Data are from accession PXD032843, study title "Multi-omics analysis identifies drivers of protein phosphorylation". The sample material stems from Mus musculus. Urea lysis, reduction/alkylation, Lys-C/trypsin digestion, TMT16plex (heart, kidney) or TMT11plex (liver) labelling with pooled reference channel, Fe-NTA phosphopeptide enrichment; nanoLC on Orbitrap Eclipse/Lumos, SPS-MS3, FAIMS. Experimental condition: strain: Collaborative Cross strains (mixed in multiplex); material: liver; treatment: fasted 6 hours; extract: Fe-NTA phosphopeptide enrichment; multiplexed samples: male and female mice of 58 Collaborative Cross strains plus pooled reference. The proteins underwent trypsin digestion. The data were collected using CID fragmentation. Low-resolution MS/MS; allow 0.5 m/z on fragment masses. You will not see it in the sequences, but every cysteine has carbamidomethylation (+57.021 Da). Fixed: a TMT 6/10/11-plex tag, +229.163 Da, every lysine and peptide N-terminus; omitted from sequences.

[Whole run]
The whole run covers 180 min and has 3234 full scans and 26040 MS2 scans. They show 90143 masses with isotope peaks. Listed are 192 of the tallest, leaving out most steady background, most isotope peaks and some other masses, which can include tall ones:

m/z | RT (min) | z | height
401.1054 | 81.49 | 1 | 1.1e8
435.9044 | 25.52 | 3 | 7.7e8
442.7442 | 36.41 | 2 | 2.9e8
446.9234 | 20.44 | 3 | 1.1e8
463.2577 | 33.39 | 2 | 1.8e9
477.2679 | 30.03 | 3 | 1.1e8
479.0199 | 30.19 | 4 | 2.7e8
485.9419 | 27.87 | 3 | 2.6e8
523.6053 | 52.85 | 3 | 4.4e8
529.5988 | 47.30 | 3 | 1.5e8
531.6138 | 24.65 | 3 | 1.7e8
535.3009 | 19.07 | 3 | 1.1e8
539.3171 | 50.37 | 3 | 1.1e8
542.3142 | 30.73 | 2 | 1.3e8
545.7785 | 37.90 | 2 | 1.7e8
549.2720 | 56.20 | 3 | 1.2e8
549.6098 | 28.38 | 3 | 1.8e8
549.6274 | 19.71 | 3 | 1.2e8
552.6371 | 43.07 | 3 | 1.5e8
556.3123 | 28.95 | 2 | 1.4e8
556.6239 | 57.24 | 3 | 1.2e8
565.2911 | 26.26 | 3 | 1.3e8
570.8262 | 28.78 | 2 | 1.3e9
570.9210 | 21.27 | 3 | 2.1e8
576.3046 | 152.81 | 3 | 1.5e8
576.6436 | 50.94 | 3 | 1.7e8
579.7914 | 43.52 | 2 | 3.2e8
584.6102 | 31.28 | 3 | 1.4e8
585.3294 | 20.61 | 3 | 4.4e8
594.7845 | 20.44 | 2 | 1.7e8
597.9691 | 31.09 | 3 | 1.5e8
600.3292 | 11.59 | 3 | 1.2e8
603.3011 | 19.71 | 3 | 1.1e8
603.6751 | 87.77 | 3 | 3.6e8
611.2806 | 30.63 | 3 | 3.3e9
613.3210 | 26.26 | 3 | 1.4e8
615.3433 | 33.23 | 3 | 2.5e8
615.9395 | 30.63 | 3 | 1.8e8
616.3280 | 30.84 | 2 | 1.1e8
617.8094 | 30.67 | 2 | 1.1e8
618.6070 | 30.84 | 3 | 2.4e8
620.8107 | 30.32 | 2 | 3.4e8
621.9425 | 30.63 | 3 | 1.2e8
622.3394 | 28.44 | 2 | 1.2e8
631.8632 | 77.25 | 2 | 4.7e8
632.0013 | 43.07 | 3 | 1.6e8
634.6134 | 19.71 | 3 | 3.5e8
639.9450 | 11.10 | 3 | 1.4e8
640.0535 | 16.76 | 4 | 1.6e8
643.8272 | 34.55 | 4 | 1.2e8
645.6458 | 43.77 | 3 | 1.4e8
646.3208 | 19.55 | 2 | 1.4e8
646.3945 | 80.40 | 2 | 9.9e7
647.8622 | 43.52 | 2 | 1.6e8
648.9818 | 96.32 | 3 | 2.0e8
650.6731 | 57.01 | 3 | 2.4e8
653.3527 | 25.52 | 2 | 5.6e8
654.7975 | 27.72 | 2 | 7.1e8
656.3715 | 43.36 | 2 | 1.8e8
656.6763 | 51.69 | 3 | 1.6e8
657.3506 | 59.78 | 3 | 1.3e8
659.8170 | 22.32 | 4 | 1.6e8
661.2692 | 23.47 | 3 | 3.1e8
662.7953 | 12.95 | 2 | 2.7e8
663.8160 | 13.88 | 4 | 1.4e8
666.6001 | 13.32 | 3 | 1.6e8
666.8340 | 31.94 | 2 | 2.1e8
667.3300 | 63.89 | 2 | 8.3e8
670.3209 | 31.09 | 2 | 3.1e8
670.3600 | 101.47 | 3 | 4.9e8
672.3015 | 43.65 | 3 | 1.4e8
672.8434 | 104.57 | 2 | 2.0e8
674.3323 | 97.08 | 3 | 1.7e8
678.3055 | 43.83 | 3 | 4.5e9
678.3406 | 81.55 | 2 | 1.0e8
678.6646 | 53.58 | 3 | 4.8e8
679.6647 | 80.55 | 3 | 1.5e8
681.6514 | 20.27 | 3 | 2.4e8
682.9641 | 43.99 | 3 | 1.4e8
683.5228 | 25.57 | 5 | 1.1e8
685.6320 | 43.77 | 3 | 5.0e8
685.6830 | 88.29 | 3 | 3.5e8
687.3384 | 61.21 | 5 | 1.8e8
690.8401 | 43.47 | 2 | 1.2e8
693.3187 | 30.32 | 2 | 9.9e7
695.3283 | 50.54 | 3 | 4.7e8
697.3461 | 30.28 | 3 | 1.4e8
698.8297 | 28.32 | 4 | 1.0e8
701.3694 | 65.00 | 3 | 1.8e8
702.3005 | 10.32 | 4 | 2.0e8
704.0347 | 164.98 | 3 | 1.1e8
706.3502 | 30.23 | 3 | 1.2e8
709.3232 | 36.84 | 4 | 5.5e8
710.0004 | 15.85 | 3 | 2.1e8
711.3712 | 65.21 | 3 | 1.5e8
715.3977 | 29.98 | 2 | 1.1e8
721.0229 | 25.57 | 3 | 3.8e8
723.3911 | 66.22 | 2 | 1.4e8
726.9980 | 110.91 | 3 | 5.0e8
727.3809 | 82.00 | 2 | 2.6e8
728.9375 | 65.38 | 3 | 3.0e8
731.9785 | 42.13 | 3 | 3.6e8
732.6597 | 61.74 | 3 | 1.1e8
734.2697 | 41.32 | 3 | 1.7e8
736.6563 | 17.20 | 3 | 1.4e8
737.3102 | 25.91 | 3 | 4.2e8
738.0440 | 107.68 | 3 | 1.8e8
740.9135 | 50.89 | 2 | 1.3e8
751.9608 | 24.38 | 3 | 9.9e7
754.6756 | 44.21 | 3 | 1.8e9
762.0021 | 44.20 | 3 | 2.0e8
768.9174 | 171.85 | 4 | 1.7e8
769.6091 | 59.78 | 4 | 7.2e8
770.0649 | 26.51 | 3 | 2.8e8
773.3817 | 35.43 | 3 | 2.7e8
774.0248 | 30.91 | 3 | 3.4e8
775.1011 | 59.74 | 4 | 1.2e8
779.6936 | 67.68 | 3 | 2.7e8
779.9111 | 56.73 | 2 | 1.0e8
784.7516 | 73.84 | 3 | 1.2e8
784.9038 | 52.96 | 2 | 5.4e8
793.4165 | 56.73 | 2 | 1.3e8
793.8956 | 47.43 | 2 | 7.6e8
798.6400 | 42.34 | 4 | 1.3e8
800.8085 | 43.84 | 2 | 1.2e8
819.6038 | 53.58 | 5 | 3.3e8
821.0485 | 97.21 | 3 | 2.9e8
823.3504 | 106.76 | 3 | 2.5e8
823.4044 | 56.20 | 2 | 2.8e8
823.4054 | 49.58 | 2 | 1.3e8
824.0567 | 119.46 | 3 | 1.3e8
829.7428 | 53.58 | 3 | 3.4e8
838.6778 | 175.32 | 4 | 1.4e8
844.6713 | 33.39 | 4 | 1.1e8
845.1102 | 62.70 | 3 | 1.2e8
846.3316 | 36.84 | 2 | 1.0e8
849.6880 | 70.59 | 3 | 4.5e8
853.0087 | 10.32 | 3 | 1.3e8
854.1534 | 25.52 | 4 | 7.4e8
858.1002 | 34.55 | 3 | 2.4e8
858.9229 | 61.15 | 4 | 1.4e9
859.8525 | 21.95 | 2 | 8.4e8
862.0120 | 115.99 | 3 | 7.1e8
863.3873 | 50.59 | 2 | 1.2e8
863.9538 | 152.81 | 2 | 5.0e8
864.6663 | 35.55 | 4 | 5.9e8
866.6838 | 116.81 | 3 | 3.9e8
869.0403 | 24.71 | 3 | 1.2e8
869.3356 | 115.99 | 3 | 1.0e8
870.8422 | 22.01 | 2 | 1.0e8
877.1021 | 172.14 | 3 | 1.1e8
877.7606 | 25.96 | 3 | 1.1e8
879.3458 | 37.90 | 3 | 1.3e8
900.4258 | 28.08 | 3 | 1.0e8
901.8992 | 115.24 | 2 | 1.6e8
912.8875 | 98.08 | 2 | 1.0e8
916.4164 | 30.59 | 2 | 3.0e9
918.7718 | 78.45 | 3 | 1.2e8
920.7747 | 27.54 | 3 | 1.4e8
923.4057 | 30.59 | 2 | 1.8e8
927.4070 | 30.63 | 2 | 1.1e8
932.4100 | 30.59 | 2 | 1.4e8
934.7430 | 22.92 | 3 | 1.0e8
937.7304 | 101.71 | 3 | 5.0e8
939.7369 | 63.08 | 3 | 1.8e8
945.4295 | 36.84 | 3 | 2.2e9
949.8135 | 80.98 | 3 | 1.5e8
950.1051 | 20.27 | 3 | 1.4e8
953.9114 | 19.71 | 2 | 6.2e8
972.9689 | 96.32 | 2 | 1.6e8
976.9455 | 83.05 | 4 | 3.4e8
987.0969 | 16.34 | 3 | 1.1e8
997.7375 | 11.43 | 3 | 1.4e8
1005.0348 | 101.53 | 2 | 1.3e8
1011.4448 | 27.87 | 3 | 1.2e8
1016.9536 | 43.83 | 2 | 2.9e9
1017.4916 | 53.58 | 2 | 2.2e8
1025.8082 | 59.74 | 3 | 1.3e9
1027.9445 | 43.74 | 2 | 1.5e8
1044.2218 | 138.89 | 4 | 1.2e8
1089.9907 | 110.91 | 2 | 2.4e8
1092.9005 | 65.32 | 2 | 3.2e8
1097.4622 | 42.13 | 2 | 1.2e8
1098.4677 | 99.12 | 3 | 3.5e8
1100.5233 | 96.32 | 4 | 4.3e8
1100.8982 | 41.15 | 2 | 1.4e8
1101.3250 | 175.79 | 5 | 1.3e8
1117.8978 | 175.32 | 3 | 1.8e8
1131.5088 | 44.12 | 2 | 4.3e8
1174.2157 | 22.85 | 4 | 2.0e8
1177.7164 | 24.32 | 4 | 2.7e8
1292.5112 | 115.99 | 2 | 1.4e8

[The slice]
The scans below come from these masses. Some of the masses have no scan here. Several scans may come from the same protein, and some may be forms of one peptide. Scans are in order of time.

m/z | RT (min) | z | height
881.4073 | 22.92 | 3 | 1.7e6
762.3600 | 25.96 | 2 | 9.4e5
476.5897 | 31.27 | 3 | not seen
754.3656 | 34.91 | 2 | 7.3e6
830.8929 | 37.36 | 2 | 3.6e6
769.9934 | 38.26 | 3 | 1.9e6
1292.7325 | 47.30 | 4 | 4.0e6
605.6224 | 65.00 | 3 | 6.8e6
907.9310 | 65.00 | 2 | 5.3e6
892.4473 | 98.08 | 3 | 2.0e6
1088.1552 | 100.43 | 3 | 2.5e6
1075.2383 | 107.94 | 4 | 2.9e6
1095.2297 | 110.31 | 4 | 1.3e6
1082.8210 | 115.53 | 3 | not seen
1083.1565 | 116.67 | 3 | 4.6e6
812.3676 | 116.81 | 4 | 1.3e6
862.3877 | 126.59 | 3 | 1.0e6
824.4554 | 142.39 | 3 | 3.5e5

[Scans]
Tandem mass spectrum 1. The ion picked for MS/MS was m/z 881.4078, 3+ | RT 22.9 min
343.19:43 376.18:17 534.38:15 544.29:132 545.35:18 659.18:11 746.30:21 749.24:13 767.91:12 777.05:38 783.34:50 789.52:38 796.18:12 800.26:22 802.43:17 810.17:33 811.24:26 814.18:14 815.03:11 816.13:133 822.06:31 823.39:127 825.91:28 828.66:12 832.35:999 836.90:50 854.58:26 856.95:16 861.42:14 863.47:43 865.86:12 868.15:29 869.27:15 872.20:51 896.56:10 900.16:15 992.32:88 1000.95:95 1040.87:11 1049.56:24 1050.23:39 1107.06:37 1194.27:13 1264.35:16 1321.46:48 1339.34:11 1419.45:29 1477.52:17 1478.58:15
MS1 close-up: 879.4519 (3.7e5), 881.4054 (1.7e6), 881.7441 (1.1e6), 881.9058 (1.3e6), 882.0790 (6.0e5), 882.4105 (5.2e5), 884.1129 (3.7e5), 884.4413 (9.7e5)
Ions assigned: 544.29 = y(3), 746.30 = y(5), 825.91 = y(14)^2+, 836.90 = b(13)^2+, 777.05 = y(14)-98^2+, 1000.95 = b(17)-98^2+, 992.32 = b(16)^2+ or b(6), 545.35 = y(3) M+1
Best hit: YVQEQDSGQSGS[Phospho]PSHSDPAK
Probability correct: 55%
Close rivals: YVQEQDSGQS[Phospho]GSPSHSDPAK (20%); YVQEQDS[Phospho]GQSGSPSHSDPAK (10%); YVQEQDSGQSGSPS[Phospho]HSDPAK (5%)
Protein: Nuclear factor 1 B-type (Nfib, P97863)

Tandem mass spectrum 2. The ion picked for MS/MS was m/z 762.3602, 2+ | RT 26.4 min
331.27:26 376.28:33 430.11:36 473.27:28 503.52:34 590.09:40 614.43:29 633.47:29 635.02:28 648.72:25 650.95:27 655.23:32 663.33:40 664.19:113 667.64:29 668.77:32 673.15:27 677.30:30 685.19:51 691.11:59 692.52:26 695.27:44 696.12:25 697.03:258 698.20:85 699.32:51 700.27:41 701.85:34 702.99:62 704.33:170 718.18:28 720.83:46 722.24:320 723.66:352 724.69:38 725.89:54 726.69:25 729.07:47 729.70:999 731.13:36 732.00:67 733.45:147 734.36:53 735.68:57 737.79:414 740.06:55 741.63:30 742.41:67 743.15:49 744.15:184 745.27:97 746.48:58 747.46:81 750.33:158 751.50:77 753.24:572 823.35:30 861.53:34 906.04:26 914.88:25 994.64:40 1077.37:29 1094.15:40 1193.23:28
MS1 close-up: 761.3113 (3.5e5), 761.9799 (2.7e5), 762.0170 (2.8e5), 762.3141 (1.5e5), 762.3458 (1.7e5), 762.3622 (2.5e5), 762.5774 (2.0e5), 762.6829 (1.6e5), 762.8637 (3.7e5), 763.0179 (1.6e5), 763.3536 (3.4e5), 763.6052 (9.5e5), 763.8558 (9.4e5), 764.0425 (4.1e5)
Ions assigned: 331.27 = b(1), 677.30 = b(4), 1077.37 = y(8)-17, 750.33 = a(5), 753.24 = prec-18^2+
Best hit: TVCSTY[Phospho]LQSR
Probability correct: 40%
Close rivals: TVCSTYLQS[Phospho]R (25%); TVCST[Phospho]YLQSR (20%); other (15%)
Protein: Homeodomain-interacting protein kinase 3 (Hipk3, Q9ERH7)

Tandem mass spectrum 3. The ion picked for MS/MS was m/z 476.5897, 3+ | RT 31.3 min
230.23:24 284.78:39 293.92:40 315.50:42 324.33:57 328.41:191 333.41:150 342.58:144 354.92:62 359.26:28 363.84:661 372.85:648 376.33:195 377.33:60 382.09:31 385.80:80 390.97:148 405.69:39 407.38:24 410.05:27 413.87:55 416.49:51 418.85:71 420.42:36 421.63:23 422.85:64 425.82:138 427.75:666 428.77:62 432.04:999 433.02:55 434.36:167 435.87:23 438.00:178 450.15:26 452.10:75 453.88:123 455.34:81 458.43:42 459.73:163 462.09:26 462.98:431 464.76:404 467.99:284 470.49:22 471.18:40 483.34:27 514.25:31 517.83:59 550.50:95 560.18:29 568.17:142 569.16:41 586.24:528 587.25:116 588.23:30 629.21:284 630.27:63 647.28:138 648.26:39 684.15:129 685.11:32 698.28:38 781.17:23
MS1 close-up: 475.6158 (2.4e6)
Ions assigned: 376.33 = y(1), 462.98 = y(2), 647.28 = y(4), 372.85 = y(5)^2+, 459.73 = y(7)^2+, 684.15 = b(4), 781.17 = b(5), 586.24 = b(4)-98, 434.36 = b(7)-98^2+, 342.58 = b(4)^2+ or b(5)-98^2+, 390.97 = b(6)-98^2+ or b(5)^2+, 377.33 = y(1) M+1, 587.25 = b(4)-98 M+1, 648.26 = y(4) M+1, 685.11 = b(4) M+1
Best hit: S[Phospho]LSSPPSSK
Probability correct: 60%
Close rivals: SLSS[Phospho]PPSSK (20%); SLS[Phospho]SPPSSK (20%)
Protein: Nuclear factor 1 B-type (Nfib, P97863)

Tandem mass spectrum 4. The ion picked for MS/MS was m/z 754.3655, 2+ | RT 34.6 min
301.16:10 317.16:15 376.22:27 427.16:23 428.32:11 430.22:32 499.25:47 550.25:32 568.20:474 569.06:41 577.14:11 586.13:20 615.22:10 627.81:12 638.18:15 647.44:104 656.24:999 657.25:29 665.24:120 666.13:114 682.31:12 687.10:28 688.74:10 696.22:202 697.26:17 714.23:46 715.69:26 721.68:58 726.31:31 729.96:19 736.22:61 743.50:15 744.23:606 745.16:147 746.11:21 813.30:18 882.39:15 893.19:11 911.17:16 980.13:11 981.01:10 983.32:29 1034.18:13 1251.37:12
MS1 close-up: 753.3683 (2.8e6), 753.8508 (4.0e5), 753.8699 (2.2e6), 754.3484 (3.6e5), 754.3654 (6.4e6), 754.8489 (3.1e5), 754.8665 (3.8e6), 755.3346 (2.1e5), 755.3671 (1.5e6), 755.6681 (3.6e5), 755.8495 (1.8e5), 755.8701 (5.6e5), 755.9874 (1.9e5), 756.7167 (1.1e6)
Ions assigned: 376.22 = y(1), 550.25 = y(3), 647.44 = y(4), 744.23 = y(5), 317.16 = b(1), 430.22 = b(2), 726.31 = y(5)-18, 499.25 = b(3)-98, 736.22 = a(4), 745.16 = y(5) M+1
Best hit: SLS[Phospho]S[Phospho]PPSSK
Probability correct: 99%
Close rivals: none in contention
Protein: Nuclear factor 1 B-type (Nfib, P97863)

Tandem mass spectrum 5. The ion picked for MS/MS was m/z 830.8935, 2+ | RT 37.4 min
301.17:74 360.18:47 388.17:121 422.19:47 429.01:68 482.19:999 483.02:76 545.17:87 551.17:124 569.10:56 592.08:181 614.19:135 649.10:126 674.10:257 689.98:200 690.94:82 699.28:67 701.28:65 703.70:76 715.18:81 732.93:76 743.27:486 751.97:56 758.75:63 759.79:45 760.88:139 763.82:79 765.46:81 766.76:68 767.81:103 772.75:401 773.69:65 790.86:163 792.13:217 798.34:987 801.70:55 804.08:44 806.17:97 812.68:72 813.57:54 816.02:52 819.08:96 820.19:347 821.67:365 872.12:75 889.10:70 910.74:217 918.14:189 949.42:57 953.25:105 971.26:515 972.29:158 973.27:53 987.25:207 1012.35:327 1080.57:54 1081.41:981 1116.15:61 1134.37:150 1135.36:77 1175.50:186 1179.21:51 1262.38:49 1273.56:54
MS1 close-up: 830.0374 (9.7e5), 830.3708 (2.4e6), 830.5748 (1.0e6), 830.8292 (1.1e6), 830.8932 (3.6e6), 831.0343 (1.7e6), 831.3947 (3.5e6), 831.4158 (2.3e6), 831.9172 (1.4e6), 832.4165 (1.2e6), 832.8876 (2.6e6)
Ions assigned: 482.19 = y(4), 649.10 = y(5), 1273.56 = y(11), 301.17 = b(1), 388.17 = b(2), 614.19 = b(4), 743.27 = b(5), 1012.35 = b(8), 551.17 = y(5)-98, 820.19 = y(8)-98, 949.42 = y(9)-98, 1175.50 = y(11)-98, 1262.38 = y(12)-98, 1081.41 = b(9)-98, 360.18 = a(2), 715.18 = a(5), 821.67 = prec-18^2+, 483.02 = y(4) M+1
Best hit: ASPEEPGDS[Phospho]PPLR
Probability correct: 99%
Close rivals: none in contention
Protein: Sterol regulatory element-binding protein cleavage-activating protein (Scap, Q6GQT6)

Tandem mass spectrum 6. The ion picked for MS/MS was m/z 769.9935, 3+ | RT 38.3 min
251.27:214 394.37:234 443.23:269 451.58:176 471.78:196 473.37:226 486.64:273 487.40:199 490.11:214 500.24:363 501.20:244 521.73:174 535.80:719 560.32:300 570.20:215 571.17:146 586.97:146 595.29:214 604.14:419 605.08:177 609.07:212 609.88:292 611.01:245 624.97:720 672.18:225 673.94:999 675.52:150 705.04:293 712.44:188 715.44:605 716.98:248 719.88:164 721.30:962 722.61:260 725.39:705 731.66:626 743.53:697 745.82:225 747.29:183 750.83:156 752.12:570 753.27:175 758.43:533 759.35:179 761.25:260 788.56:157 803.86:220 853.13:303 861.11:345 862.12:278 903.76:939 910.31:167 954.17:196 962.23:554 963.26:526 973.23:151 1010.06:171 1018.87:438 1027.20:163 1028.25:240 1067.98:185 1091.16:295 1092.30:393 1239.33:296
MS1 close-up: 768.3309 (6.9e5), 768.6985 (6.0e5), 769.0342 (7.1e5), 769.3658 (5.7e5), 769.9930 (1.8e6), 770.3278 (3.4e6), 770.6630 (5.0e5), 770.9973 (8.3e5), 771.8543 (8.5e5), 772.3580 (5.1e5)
Ions assigned: 490.11 = y(3), 604.14 = y(4), 861.11 = y(6), 962.23 = y(7), 1091.16 = y(8), 712.44 = y(12)^2+, 251.27 = b(2)^2+, 443.23 = b(5)^2+, 471.78 = b(6)^2+, 500.24 = b(7)^2+, 535.80 = b(8)^2+, 609.07 = b(9)^2+, 673.94 = b(10)^2+, 788.56 = b(12)^2+, 853.13 = b(13)^2+, 586.97 = y(4)-17, 570.20 = b(3)-98, 486.64 = b(8)-98^2+, 560.32 = b(9)-98^2+, 624.97 = b(10)-98^2+, 803.86 = b(13)-98^2+, 605.08 = y(4) M+1
Best hit: RDS[Phospho]CGGGAFETQENWER
Probability correct: 99%
Close rivals: none in contention
Protein: Sterol regulatory element-binding protein cleavage-activating protein (Scap, Q6GQT6)

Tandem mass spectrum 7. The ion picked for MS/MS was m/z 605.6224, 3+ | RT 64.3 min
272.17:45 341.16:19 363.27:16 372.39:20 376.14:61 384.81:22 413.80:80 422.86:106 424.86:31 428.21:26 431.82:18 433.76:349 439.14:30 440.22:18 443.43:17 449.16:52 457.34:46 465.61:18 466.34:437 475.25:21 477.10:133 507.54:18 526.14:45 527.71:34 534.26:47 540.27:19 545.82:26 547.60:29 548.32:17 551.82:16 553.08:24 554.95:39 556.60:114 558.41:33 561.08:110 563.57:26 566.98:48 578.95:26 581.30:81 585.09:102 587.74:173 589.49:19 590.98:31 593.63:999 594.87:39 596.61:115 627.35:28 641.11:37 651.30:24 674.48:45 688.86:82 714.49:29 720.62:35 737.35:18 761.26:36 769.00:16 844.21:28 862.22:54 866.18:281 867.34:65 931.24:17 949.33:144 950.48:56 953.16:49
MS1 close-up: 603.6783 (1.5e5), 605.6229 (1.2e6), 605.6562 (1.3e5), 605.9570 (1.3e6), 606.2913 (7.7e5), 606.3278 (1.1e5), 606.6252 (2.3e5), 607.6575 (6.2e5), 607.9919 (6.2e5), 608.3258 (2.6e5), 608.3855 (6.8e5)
Ions assigned: 439.14 = y(3), 526.14 = y(4), 641.11 = y(5), 866.18 = y(7), 433.76 = y(7)^2+, 953.16 = y(8), 477.10 = y(8)^2+, 527.71 = y(9)^2+, 761.26 = b(5), 862.22 = b(6), 949.33 = b(7), 475.25 = b(7)^2+, 587.74 = b(9)^2+, 688.86 = b(11)^2+, 466.34 = b(7)-18^2+, 867.34 = y(7) M+1, 950.48 = b(7) M+1
Best hit: PLFSSTSPQDSS[Phospho]PR
Probability correct: 98%
Close rivals: none in contention
Protein: Nuclear factor 1 B-type (Nfib, P97863)

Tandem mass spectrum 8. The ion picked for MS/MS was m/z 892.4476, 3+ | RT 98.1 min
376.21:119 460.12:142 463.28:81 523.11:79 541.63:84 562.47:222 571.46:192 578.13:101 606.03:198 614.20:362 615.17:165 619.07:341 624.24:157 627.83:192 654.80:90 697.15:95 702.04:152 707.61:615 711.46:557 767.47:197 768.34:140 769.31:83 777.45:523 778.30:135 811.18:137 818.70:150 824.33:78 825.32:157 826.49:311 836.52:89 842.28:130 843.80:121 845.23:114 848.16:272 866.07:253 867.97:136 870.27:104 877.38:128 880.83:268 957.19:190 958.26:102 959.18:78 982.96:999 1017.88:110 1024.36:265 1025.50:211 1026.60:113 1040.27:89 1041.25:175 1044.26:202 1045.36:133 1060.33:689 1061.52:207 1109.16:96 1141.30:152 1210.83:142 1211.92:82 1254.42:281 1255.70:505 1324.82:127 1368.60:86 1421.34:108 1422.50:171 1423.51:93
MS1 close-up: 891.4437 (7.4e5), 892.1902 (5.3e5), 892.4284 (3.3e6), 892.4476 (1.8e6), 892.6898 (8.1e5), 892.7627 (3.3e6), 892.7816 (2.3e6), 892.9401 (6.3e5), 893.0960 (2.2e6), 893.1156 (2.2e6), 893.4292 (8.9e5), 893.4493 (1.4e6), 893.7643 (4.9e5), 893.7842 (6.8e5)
Ions assigned: 376.21 = y(1), 463.28 = y(2), 578.13 = y(3), 870.27 = y(5), 957.19 = y(6), 1044.26 = y(7), 523.11 = y(7)^2+, 818.70 = y(12)^2+, 697.15 = b(4), 825.32 = b(5), 1040.27 = b(7), 1141.30 = b(8), 627.83 = y(9)^2+ or b(9)^2+, 711.46 = y(10)^2+ or b(10)^2+, 767.47 = b(12)-98^2+ or y(11)^2+, 1254.42 = y(9) or b(9), 1421.34 = y(10) or b(10), 958.26 = y(6) M+1, 1045.36 = y(7) M+1
Best hit: QPLEQSQTIS[Phospho]PLSSYEDSK
Probability correct: 35%
Close rivals: QPLEQSQT[Phospho]ISPLSSYEDSK (30%); QPLEQS[Phospho]QTISPLSSYEDSK (20%); QPLEQSQTISPLS[Phospho]SYEDSK (5%)
Protein: Zinc finger protein 148 (Znf148, Q61624)

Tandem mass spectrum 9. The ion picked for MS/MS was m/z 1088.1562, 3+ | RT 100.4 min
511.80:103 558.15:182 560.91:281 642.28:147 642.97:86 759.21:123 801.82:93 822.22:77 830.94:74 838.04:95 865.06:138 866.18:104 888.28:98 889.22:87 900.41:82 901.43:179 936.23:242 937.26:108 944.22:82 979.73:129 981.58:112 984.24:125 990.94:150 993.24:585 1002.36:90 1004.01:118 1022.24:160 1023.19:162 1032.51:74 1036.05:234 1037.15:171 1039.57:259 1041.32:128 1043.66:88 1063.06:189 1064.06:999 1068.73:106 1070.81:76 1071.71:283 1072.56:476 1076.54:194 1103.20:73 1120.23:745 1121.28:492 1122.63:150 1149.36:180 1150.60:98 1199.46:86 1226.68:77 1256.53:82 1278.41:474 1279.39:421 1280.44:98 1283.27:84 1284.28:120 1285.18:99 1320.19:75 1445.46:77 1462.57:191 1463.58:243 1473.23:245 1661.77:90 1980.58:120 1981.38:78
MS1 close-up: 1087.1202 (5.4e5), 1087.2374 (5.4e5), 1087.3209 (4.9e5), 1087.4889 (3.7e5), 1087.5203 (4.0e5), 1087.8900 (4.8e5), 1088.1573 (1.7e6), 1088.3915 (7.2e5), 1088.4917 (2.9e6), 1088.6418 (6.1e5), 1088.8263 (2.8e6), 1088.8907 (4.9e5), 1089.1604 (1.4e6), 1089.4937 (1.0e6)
Ions assigned: 558.15 = y(6), 936.23 = y(9), 1023.19 = y(10), 1120.23 = y(11), 1283.27 = y(12), 642.28 = y(12)^2+, 801.82 = y(15)^2+, 944.22 = y(18)^2+, 993.24 = y(19)^2+, 759.21 = b(5), 888.28 = b(6), 1002.36 = b(7), 1149.36 = b(8), 1278.41 = b(9), 1462.57 = b(11), 830.94 = b(13)^2+, 1071.71 = b(17)^2+, 822.22 = y(8)-17, 1022.24 = y(11)-98, 1103.20 = y(11)-17, 1445.46 = b(11)-17, 1063.06 = b(17)-18^2+, 1463.58 = b(25)-18^2+, 937.26 = y(9) M+1, 1121.28 = y(11) M+1, 1279.39 = b(9) M+1
Best hit: TISIDENM[Oxidation]EPSPTGDFYPSPNS[Phospho]PAAGSR
Probability correct: 90%
Close rivals: none in contention
Protein: Nuclear factor 1 B-type (Nfib, P97863)

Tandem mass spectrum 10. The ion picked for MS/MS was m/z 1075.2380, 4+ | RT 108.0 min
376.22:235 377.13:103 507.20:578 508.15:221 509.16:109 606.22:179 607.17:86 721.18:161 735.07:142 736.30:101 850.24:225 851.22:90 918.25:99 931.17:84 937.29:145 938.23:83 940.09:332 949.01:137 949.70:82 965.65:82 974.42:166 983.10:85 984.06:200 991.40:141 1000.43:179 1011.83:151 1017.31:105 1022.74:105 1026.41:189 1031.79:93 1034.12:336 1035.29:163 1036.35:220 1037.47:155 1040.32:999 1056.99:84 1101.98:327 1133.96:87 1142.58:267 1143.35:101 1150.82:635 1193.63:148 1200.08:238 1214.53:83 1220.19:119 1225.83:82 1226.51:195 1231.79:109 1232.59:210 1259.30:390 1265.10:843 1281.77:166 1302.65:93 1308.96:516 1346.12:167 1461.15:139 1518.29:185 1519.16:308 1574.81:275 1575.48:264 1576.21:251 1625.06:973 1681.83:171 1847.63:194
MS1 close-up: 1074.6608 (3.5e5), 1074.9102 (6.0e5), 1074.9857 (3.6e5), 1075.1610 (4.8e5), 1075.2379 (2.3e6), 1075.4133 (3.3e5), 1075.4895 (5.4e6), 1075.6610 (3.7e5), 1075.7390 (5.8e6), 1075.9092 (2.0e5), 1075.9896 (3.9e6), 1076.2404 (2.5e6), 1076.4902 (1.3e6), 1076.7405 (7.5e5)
Ions assigned: 376.22 = y(1), 507.20 = y(2), 606.22 = y(3), 850.24 = y(5), 937.29 = y(6), 1101.98 = y(17)^2+, 1302.65 = y(21)^2+, 991.40 = b(8), 721.18 = b(12)^2+, 949.01 = b(16)^2+, 1518.29 = b(26)^2+, 1574.81 = b(27)^2+, 974.42 = b(8)-17, 1000.43 = b(18)-98^2+, 1575.48 = b(28)-98^2+, 1847.63 = b(33)-98^2+, 1040.32 = b(18)-18^2+ or b(18)-17^2+, 1150.82 = b(21)-98^2+ or y(8), 508.15 = y(2) M+1, 607.17 = y(3) M+1, 851.22 = y(5) M+1, 938.23 = y(6) M+1
Best hit: QTSDSSVGVNHVSS[Phospho]TTSLGEDYEDDDLVNSDEVMK
Probability correct: 20%
Close rivals: QTSDSSVGVNHVS[Phospho]STTSLGEDYEDDDLVNSDEVMK (20%); QTSDSSVGVNHVSSTTSLGEDY[Phospho]EDDDLVNSDEVMK (15%); QTSDSSVGVNHVSSTTSLGEDYEDDDLVNS[Phospho]DEVMK (5%); other (40%)
Protein: Atlastin-2 (Atl2, Q6PA06), if the peptide is right

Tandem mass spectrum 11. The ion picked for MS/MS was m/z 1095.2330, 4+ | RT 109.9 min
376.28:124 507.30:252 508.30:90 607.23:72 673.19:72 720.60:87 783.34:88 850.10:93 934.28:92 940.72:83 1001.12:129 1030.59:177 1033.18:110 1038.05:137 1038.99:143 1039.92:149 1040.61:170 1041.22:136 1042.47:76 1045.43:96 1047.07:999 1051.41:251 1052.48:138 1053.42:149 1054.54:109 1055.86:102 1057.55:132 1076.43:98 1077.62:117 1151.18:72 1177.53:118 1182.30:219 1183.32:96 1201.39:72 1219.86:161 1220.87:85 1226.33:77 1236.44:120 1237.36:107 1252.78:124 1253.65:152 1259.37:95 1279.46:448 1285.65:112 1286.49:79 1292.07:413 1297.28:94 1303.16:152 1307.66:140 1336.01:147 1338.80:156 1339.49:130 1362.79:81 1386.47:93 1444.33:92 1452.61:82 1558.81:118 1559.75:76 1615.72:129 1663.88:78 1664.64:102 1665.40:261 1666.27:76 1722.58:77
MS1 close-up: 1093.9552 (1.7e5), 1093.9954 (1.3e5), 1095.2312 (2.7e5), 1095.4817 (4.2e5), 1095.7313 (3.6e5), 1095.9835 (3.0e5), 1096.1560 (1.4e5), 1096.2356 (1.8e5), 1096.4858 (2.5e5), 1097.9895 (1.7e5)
Ions assigned: 376.28 = y(1), 507.30 = y(2), 1051.41 = y(7), 1201.39 = y(19)^2+, 1151.18 = b(8), 1182.30 = b(20)^2+, 1664.64 = b(28)^2+, 1076.43 = b(7)-18, 1053.42 = b(8)-98, 1039.92 = b(18)-98^2+, 508.30 = y(2) M+1, 1052.48 = y(7) M+1, 1054.54 = b(8)-98 M+1
Best hit: QTS[Phospho]DS[Phospho]SVGVNHVSSTTSLGEDYEDDDLVNSDEVMK
Probability correct: 15%
Close rivals: QT[Phospho]SDS[Phospho]SVGVNHVSSTTSLGEDYEDDDLVNSDEVMK (10%); QTS[Phospho]DSS[Phospho]VGVNHVSSTTSLGEDYEDDDLVNSDEVMK (5%); QT[Phospho]S[Phospho]DSSVGVNHVSSTTSLGEDYEDDDLVNSDEVMK (5%); other (65%)
Protein: Atlastin-2 (Atl2, Q6PA06), if the peptide is right

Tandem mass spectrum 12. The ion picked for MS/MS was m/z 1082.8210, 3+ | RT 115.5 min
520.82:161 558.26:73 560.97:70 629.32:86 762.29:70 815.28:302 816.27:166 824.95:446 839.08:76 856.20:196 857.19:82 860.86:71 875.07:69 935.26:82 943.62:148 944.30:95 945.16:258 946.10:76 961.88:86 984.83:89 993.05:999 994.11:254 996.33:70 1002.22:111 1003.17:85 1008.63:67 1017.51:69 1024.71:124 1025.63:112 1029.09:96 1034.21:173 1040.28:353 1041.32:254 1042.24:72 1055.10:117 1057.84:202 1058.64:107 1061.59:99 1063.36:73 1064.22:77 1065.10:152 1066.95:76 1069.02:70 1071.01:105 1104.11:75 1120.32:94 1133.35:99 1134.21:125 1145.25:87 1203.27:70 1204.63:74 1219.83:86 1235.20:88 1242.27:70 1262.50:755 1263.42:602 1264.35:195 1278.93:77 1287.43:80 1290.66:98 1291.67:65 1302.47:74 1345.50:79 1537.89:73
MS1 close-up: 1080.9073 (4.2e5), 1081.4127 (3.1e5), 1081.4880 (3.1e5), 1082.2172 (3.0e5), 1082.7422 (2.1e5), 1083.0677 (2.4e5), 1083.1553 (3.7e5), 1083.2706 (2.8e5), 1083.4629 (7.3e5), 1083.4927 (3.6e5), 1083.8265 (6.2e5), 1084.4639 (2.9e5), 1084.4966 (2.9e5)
Against scan 9, the neutral mass is about 16.01 Da lighter. The peaks in common include scan 9's b(7), y(6), y(18)^2+ and y(19)^2+. Moved by the same mass: that scan's b(8) to 1133.35, b(9) to 1262.50.
Ions assigned: 558.26 = y(6), 856.20 = y(9), 1040.28 = y(11), 520.82 = y(11)^2+, 1203.27 = y(12), 860.86 = y(17)^2+, 944.30 = y(18)^2+, 993.05 = y(19)^2+, 1057.84 = y(20)^2+, 1002.22 = b(7), 1133.35 = b(8), 1262.50 = b(9), 935.26 = y(18)-18^2+, 1055.10 = b(17)-98^2+, 857.19 = y(9) M+1, 1003.17 = b(7) M+1, 1041.32 = y(11) M+1, 1263.42 = b(9) M+1
Best hit: TISIDENMEPS[Phospho]PTGDFYPSPNSPAAGSR
Probability correct: 85%
Close rivals: other (15%)
Protein: Nuclear factor 1 B-type (Nfib, P97863)

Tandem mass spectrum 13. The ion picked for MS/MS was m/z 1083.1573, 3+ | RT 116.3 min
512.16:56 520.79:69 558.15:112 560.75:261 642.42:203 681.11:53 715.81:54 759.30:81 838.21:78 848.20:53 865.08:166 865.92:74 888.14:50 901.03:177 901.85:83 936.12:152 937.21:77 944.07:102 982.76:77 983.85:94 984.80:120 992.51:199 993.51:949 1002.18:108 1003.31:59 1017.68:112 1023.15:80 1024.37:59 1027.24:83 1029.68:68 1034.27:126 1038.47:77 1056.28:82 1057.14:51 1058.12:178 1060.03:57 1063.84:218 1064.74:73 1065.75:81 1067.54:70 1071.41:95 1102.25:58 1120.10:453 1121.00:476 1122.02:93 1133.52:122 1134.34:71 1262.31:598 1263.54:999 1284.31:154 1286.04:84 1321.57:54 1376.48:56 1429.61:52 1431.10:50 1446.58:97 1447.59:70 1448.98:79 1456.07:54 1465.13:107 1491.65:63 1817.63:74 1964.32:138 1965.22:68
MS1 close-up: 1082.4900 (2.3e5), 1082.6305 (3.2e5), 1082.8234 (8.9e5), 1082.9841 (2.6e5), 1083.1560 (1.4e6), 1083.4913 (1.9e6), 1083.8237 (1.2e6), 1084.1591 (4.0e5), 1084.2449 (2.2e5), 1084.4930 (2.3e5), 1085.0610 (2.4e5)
Ions assigned: 558.15 = y(6), 936.12 = y(9), 1023.15 = y(10), 1120.10 = y(11), 560.75 = y(11)^2+, 642.42 = y(12)^2+, 715.81 = y(13)^2+, 901.03 = y(17)^2+, 992.51 = y(19)^2+, 759.30 = b(5), 888.14 = b(6), 1002.18 = b(7), 1133.52 = b(8), 1262.31 = b(9), 1446.58 = b(11), 1063.84 = b(17)^2+, 1465.13 = b(25)^2+, 838.21 = y(9)-98, 1102.25 = y(11)-18, 983.85 = y(19)-18^2+, 944.07 = y(18)^2+ or y(19)-98^2+, 937.21 = y(9) M+1, 1003.31 = b(7) M+1, 1134.34 = b(8) M+1
Best hit: TISIDENMEPSPTGDFYPSPNS[Phospho]PAAGSR via the M+1 peak
Probability correct: 85%
Close rivals: other (15%)
Protein: Nuclear factor 1 B-type (Nfib, P97863)

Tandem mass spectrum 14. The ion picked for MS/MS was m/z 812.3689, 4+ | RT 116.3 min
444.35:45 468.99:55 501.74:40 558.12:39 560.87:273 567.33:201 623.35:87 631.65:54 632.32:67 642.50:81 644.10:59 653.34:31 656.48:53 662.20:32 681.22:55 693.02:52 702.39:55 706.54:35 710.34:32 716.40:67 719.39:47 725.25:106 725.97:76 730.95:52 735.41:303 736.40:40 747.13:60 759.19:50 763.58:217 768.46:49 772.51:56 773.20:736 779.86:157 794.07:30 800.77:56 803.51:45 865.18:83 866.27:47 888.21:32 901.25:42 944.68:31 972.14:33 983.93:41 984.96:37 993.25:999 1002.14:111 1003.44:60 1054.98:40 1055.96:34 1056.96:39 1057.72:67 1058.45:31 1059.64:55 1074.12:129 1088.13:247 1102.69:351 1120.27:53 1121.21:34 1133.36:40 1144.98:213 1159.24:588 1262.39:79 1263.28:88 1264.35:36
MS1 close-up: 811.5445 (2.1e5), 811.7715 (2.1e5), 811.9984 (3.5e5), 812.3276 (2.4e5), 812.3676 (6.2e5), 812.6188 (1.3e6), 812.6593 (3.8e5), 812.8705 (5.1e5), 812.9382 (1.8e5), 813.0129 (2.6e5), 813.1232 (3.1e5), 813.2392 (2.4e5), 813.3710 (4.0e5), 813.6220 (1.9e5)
The same neutral mass as scan 12, in a different charge state. A modification may sit on another residue here, which would move the fragments between the two sites. Shared peaks include scan 12's b(7), b(8), b(9), y(6) and y(19)^2+.
Ions assigned: 558.12 = y(6), 725.25 = y(7), 1120.27 = y(11), 560.87 = y(11)^2+, 642.50 = y(12)^2+, 773.20 = y(14)^2+, 993.25 = y(19)^2+, 644.10 = b(4), 759.19 = b(5), 888.21 = b(6), 1002.14 = b(7), 1133.36 = b(8), 567.33 = b(8)^2+, 1262.39 = b(9), 1074.12 = y(21)-98^2+, 1121.21 = y(11) M+1
Best hit: TISIDENMEPSPTGDFYPSPNS[Phospho]PAAGSR
Probability correct: 80%
Close rivals: TISIDENMEPSPTGDFYPSPNSPAAGS[Phospho]R (10%)
Protein: Nuclear factor 1 B-type (Nfib, P97863)

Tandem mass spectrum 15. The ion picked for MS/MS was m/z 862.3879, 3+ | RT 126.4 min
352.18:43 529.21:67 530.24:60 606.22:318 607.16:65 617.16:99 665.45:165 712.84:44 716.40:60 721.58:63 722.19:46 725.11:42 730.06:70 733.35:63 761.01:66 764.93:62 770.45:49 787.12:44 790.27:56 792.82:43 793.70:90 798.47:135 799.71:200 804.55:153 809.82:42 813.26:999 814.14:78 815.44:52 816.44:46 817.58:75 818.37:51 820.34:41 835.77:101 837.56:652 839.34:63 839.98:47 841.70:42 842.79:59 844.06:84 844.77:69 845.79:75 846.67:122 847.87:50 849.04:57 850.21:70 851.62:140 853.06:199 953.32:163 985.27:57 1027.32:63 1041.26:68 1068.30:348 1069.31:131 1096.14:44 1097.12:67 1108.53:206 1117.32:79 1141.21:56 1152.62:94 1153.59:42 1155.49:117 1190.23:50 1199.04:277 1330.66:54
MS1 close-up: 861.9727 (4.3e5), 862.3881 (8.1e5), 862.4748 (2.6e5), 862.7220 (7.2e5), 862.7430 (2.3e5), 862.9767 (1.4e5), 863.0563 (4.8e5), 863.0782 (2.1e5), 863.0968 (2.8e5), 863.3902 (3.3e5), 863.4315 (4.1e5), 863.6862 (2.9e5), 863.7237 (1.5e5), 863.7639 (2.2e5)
Ions assigned: 606.22 = b(3), 790.27 = b(5), 953.32 = b(6), 1068.30 = b(7), 1117.32 = b(17)^2+, 1199.04 = b(18)^2+, 1108.53 = b(17)-18^2+
Best hit: NYVPSYDPSS[Phospho]PQTSQSWYLG
Probability correct: 45%
Close rivals: NYVPSYDPSSPQTSQS[Phospho]WYLG (15%); NYVPSYDPSSPQTS[Phospho]QSWYLG (10%); NYVPSYDPS[Phospho]SPQTSQSWYLG (10%); other (20%)
Protein: a variant or close relative of Nuclear factor 1 B-type (Nfib, P97863), if the peptide is right

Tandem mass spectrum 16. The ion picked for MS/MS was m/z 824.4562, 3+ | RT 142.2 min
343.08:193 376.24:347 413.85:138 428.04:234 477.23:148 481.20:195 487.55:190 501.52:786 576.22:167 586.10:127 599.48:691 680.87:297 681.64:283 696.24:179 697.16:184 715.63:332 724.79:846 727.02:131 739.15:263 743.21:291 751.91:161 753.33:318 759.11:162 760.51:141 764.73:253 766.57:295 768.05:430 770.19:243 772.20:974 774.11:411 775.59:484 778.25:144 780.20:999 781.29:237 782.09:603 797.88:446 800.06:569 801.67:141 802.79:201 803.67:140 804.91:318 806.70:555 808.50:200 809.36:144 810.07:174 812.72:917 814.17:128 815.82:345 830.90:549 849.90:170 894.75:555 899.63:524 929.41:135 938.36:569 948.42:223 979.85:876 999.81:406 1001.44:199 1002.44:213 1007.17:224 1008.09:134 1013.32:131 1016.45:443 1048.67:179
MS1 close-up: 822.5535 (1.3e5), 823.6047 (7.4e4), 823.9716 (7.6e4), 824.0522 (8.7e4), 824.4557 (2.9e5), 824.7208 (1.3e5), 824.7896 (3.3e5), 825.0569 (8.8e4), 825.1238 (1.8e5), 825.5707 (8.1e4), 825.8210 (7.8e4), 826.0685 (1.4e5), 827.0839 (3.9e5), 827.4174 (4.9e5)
Ions assigned: 343.08 = y(3), 428.04 = b(4)^2+, 501.52 = b(5)^2+, 599.48 = b(7)^2+, 680.87 = b(8)^2+, 724.79 = b(9)^2+, 830.90 = b(11)^2+, 894.75 = b(12)^2+, 938.36 = b(13)^2+, 760.51 = y(14)-98^2+
Best hit: GKPIFPVYSLVQSSS[Phospho]PAR
Probability correct: 70%
Close rivals: GKPIFPVYSLVQSS[Phospho]SPAR (15%); GKPIFPVYSLVQS[Phospho]SSPAR (10%)
Protein: Ankyrin repeat domain-containing protein SOWAHB (Sowahb, Q8BZW2)

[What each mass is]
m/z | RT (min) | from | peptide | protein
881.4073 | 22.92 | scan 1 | YVQEQDSGQSGS[Phospho]PSHSDPAK (site uncertain) | Nfib
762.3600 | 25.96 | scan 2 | TVCSTY[Phospho]LQSR (site uncertain) | Hipk3
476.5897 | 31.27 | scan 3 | S[Phospho]LSSPPSSK (site uncertain) | Nfib
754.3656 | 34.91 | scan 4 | SLS[Phospho]S[Phospho]PPSSK | Nfib
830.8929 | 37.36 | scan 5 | ASPEEPGDS[Phospho]PPLR | Scap
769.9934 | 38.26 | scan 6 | RDS[Phospho]CGGGAFETQENWER | Scap
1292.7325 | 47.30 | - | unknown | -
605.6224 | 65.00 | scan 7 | PLFSSTSPQDSS[Phospho]PR | Nfib
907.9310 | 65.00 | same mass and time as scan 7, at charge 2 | PLFSSTSPQDSS[Phospho]PR | Nfib
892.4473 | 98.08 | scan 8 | QPLEQSQTIS[Phospho]PLSSYEDSK (site uncertain) | Znf148
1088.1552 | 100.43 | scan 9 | TISIDENM[Oxidation]EPSPTGDFYPSPNS[Phospho]PAAGSR | Nfib
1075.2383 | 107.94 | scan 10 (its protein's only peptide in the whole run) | QTSDSSVGVNHVSS[Phospho]TTSLGEDYEDDDLVNSDEVMK (only a guess) | Atl2, if the peptide is right (rests on one peptide)
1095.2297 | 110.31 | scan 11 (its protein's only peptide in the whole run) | QTS[Phospho]DS[Phospho]SVGVNHVSSTTSLGEDYEDDDLVNSDEVMK (only a guess) | Atl2, if the peptide is right (rests on one peptide)
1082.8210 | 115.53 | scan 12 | TISIDENMEPS[Phospho]PTGDFYPSPNSPAAGSR | Nfib
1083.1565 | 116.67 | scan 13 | TISIDENMEPSPTGDFYPSPNS[Phospho]PAAGSR via the M+1 peak | Nfib
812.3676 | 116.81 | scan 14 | TISIDENMEPSPTGDFYPSPNS[Phospho]PAAGSR (site uncertain) | Nfib
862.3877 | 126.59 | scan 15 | NYVPSYDPSS[Phospho]PQTSQSWYLG (only a guess) | a variant or close relative of Nfib, if the peptide is right
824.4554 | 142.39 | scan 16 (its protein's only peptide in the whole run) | GKPIFPVYSLVQSSS[Phospho]PAR (site uncertain) | Sowahb (rests on one peptide)

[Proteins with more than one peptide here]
- Scans 1, 3, 4, 7, 9, 12, 13 and 14: 4 peptides of Nuclear factor 1 B-type (Nfib, P97863). These scans cover residues 183-202, 262-270, 274-301 and 322-335 of its 570 residues. Scan 15 may belong here too.
- Scans 5 and 6: 2 peptides of Sterol regulatory element-binding protein cleavage-activating protein (Scap, Q6GQT6). These scans cover residues 819-835 and 842-854 of its 1276 residues.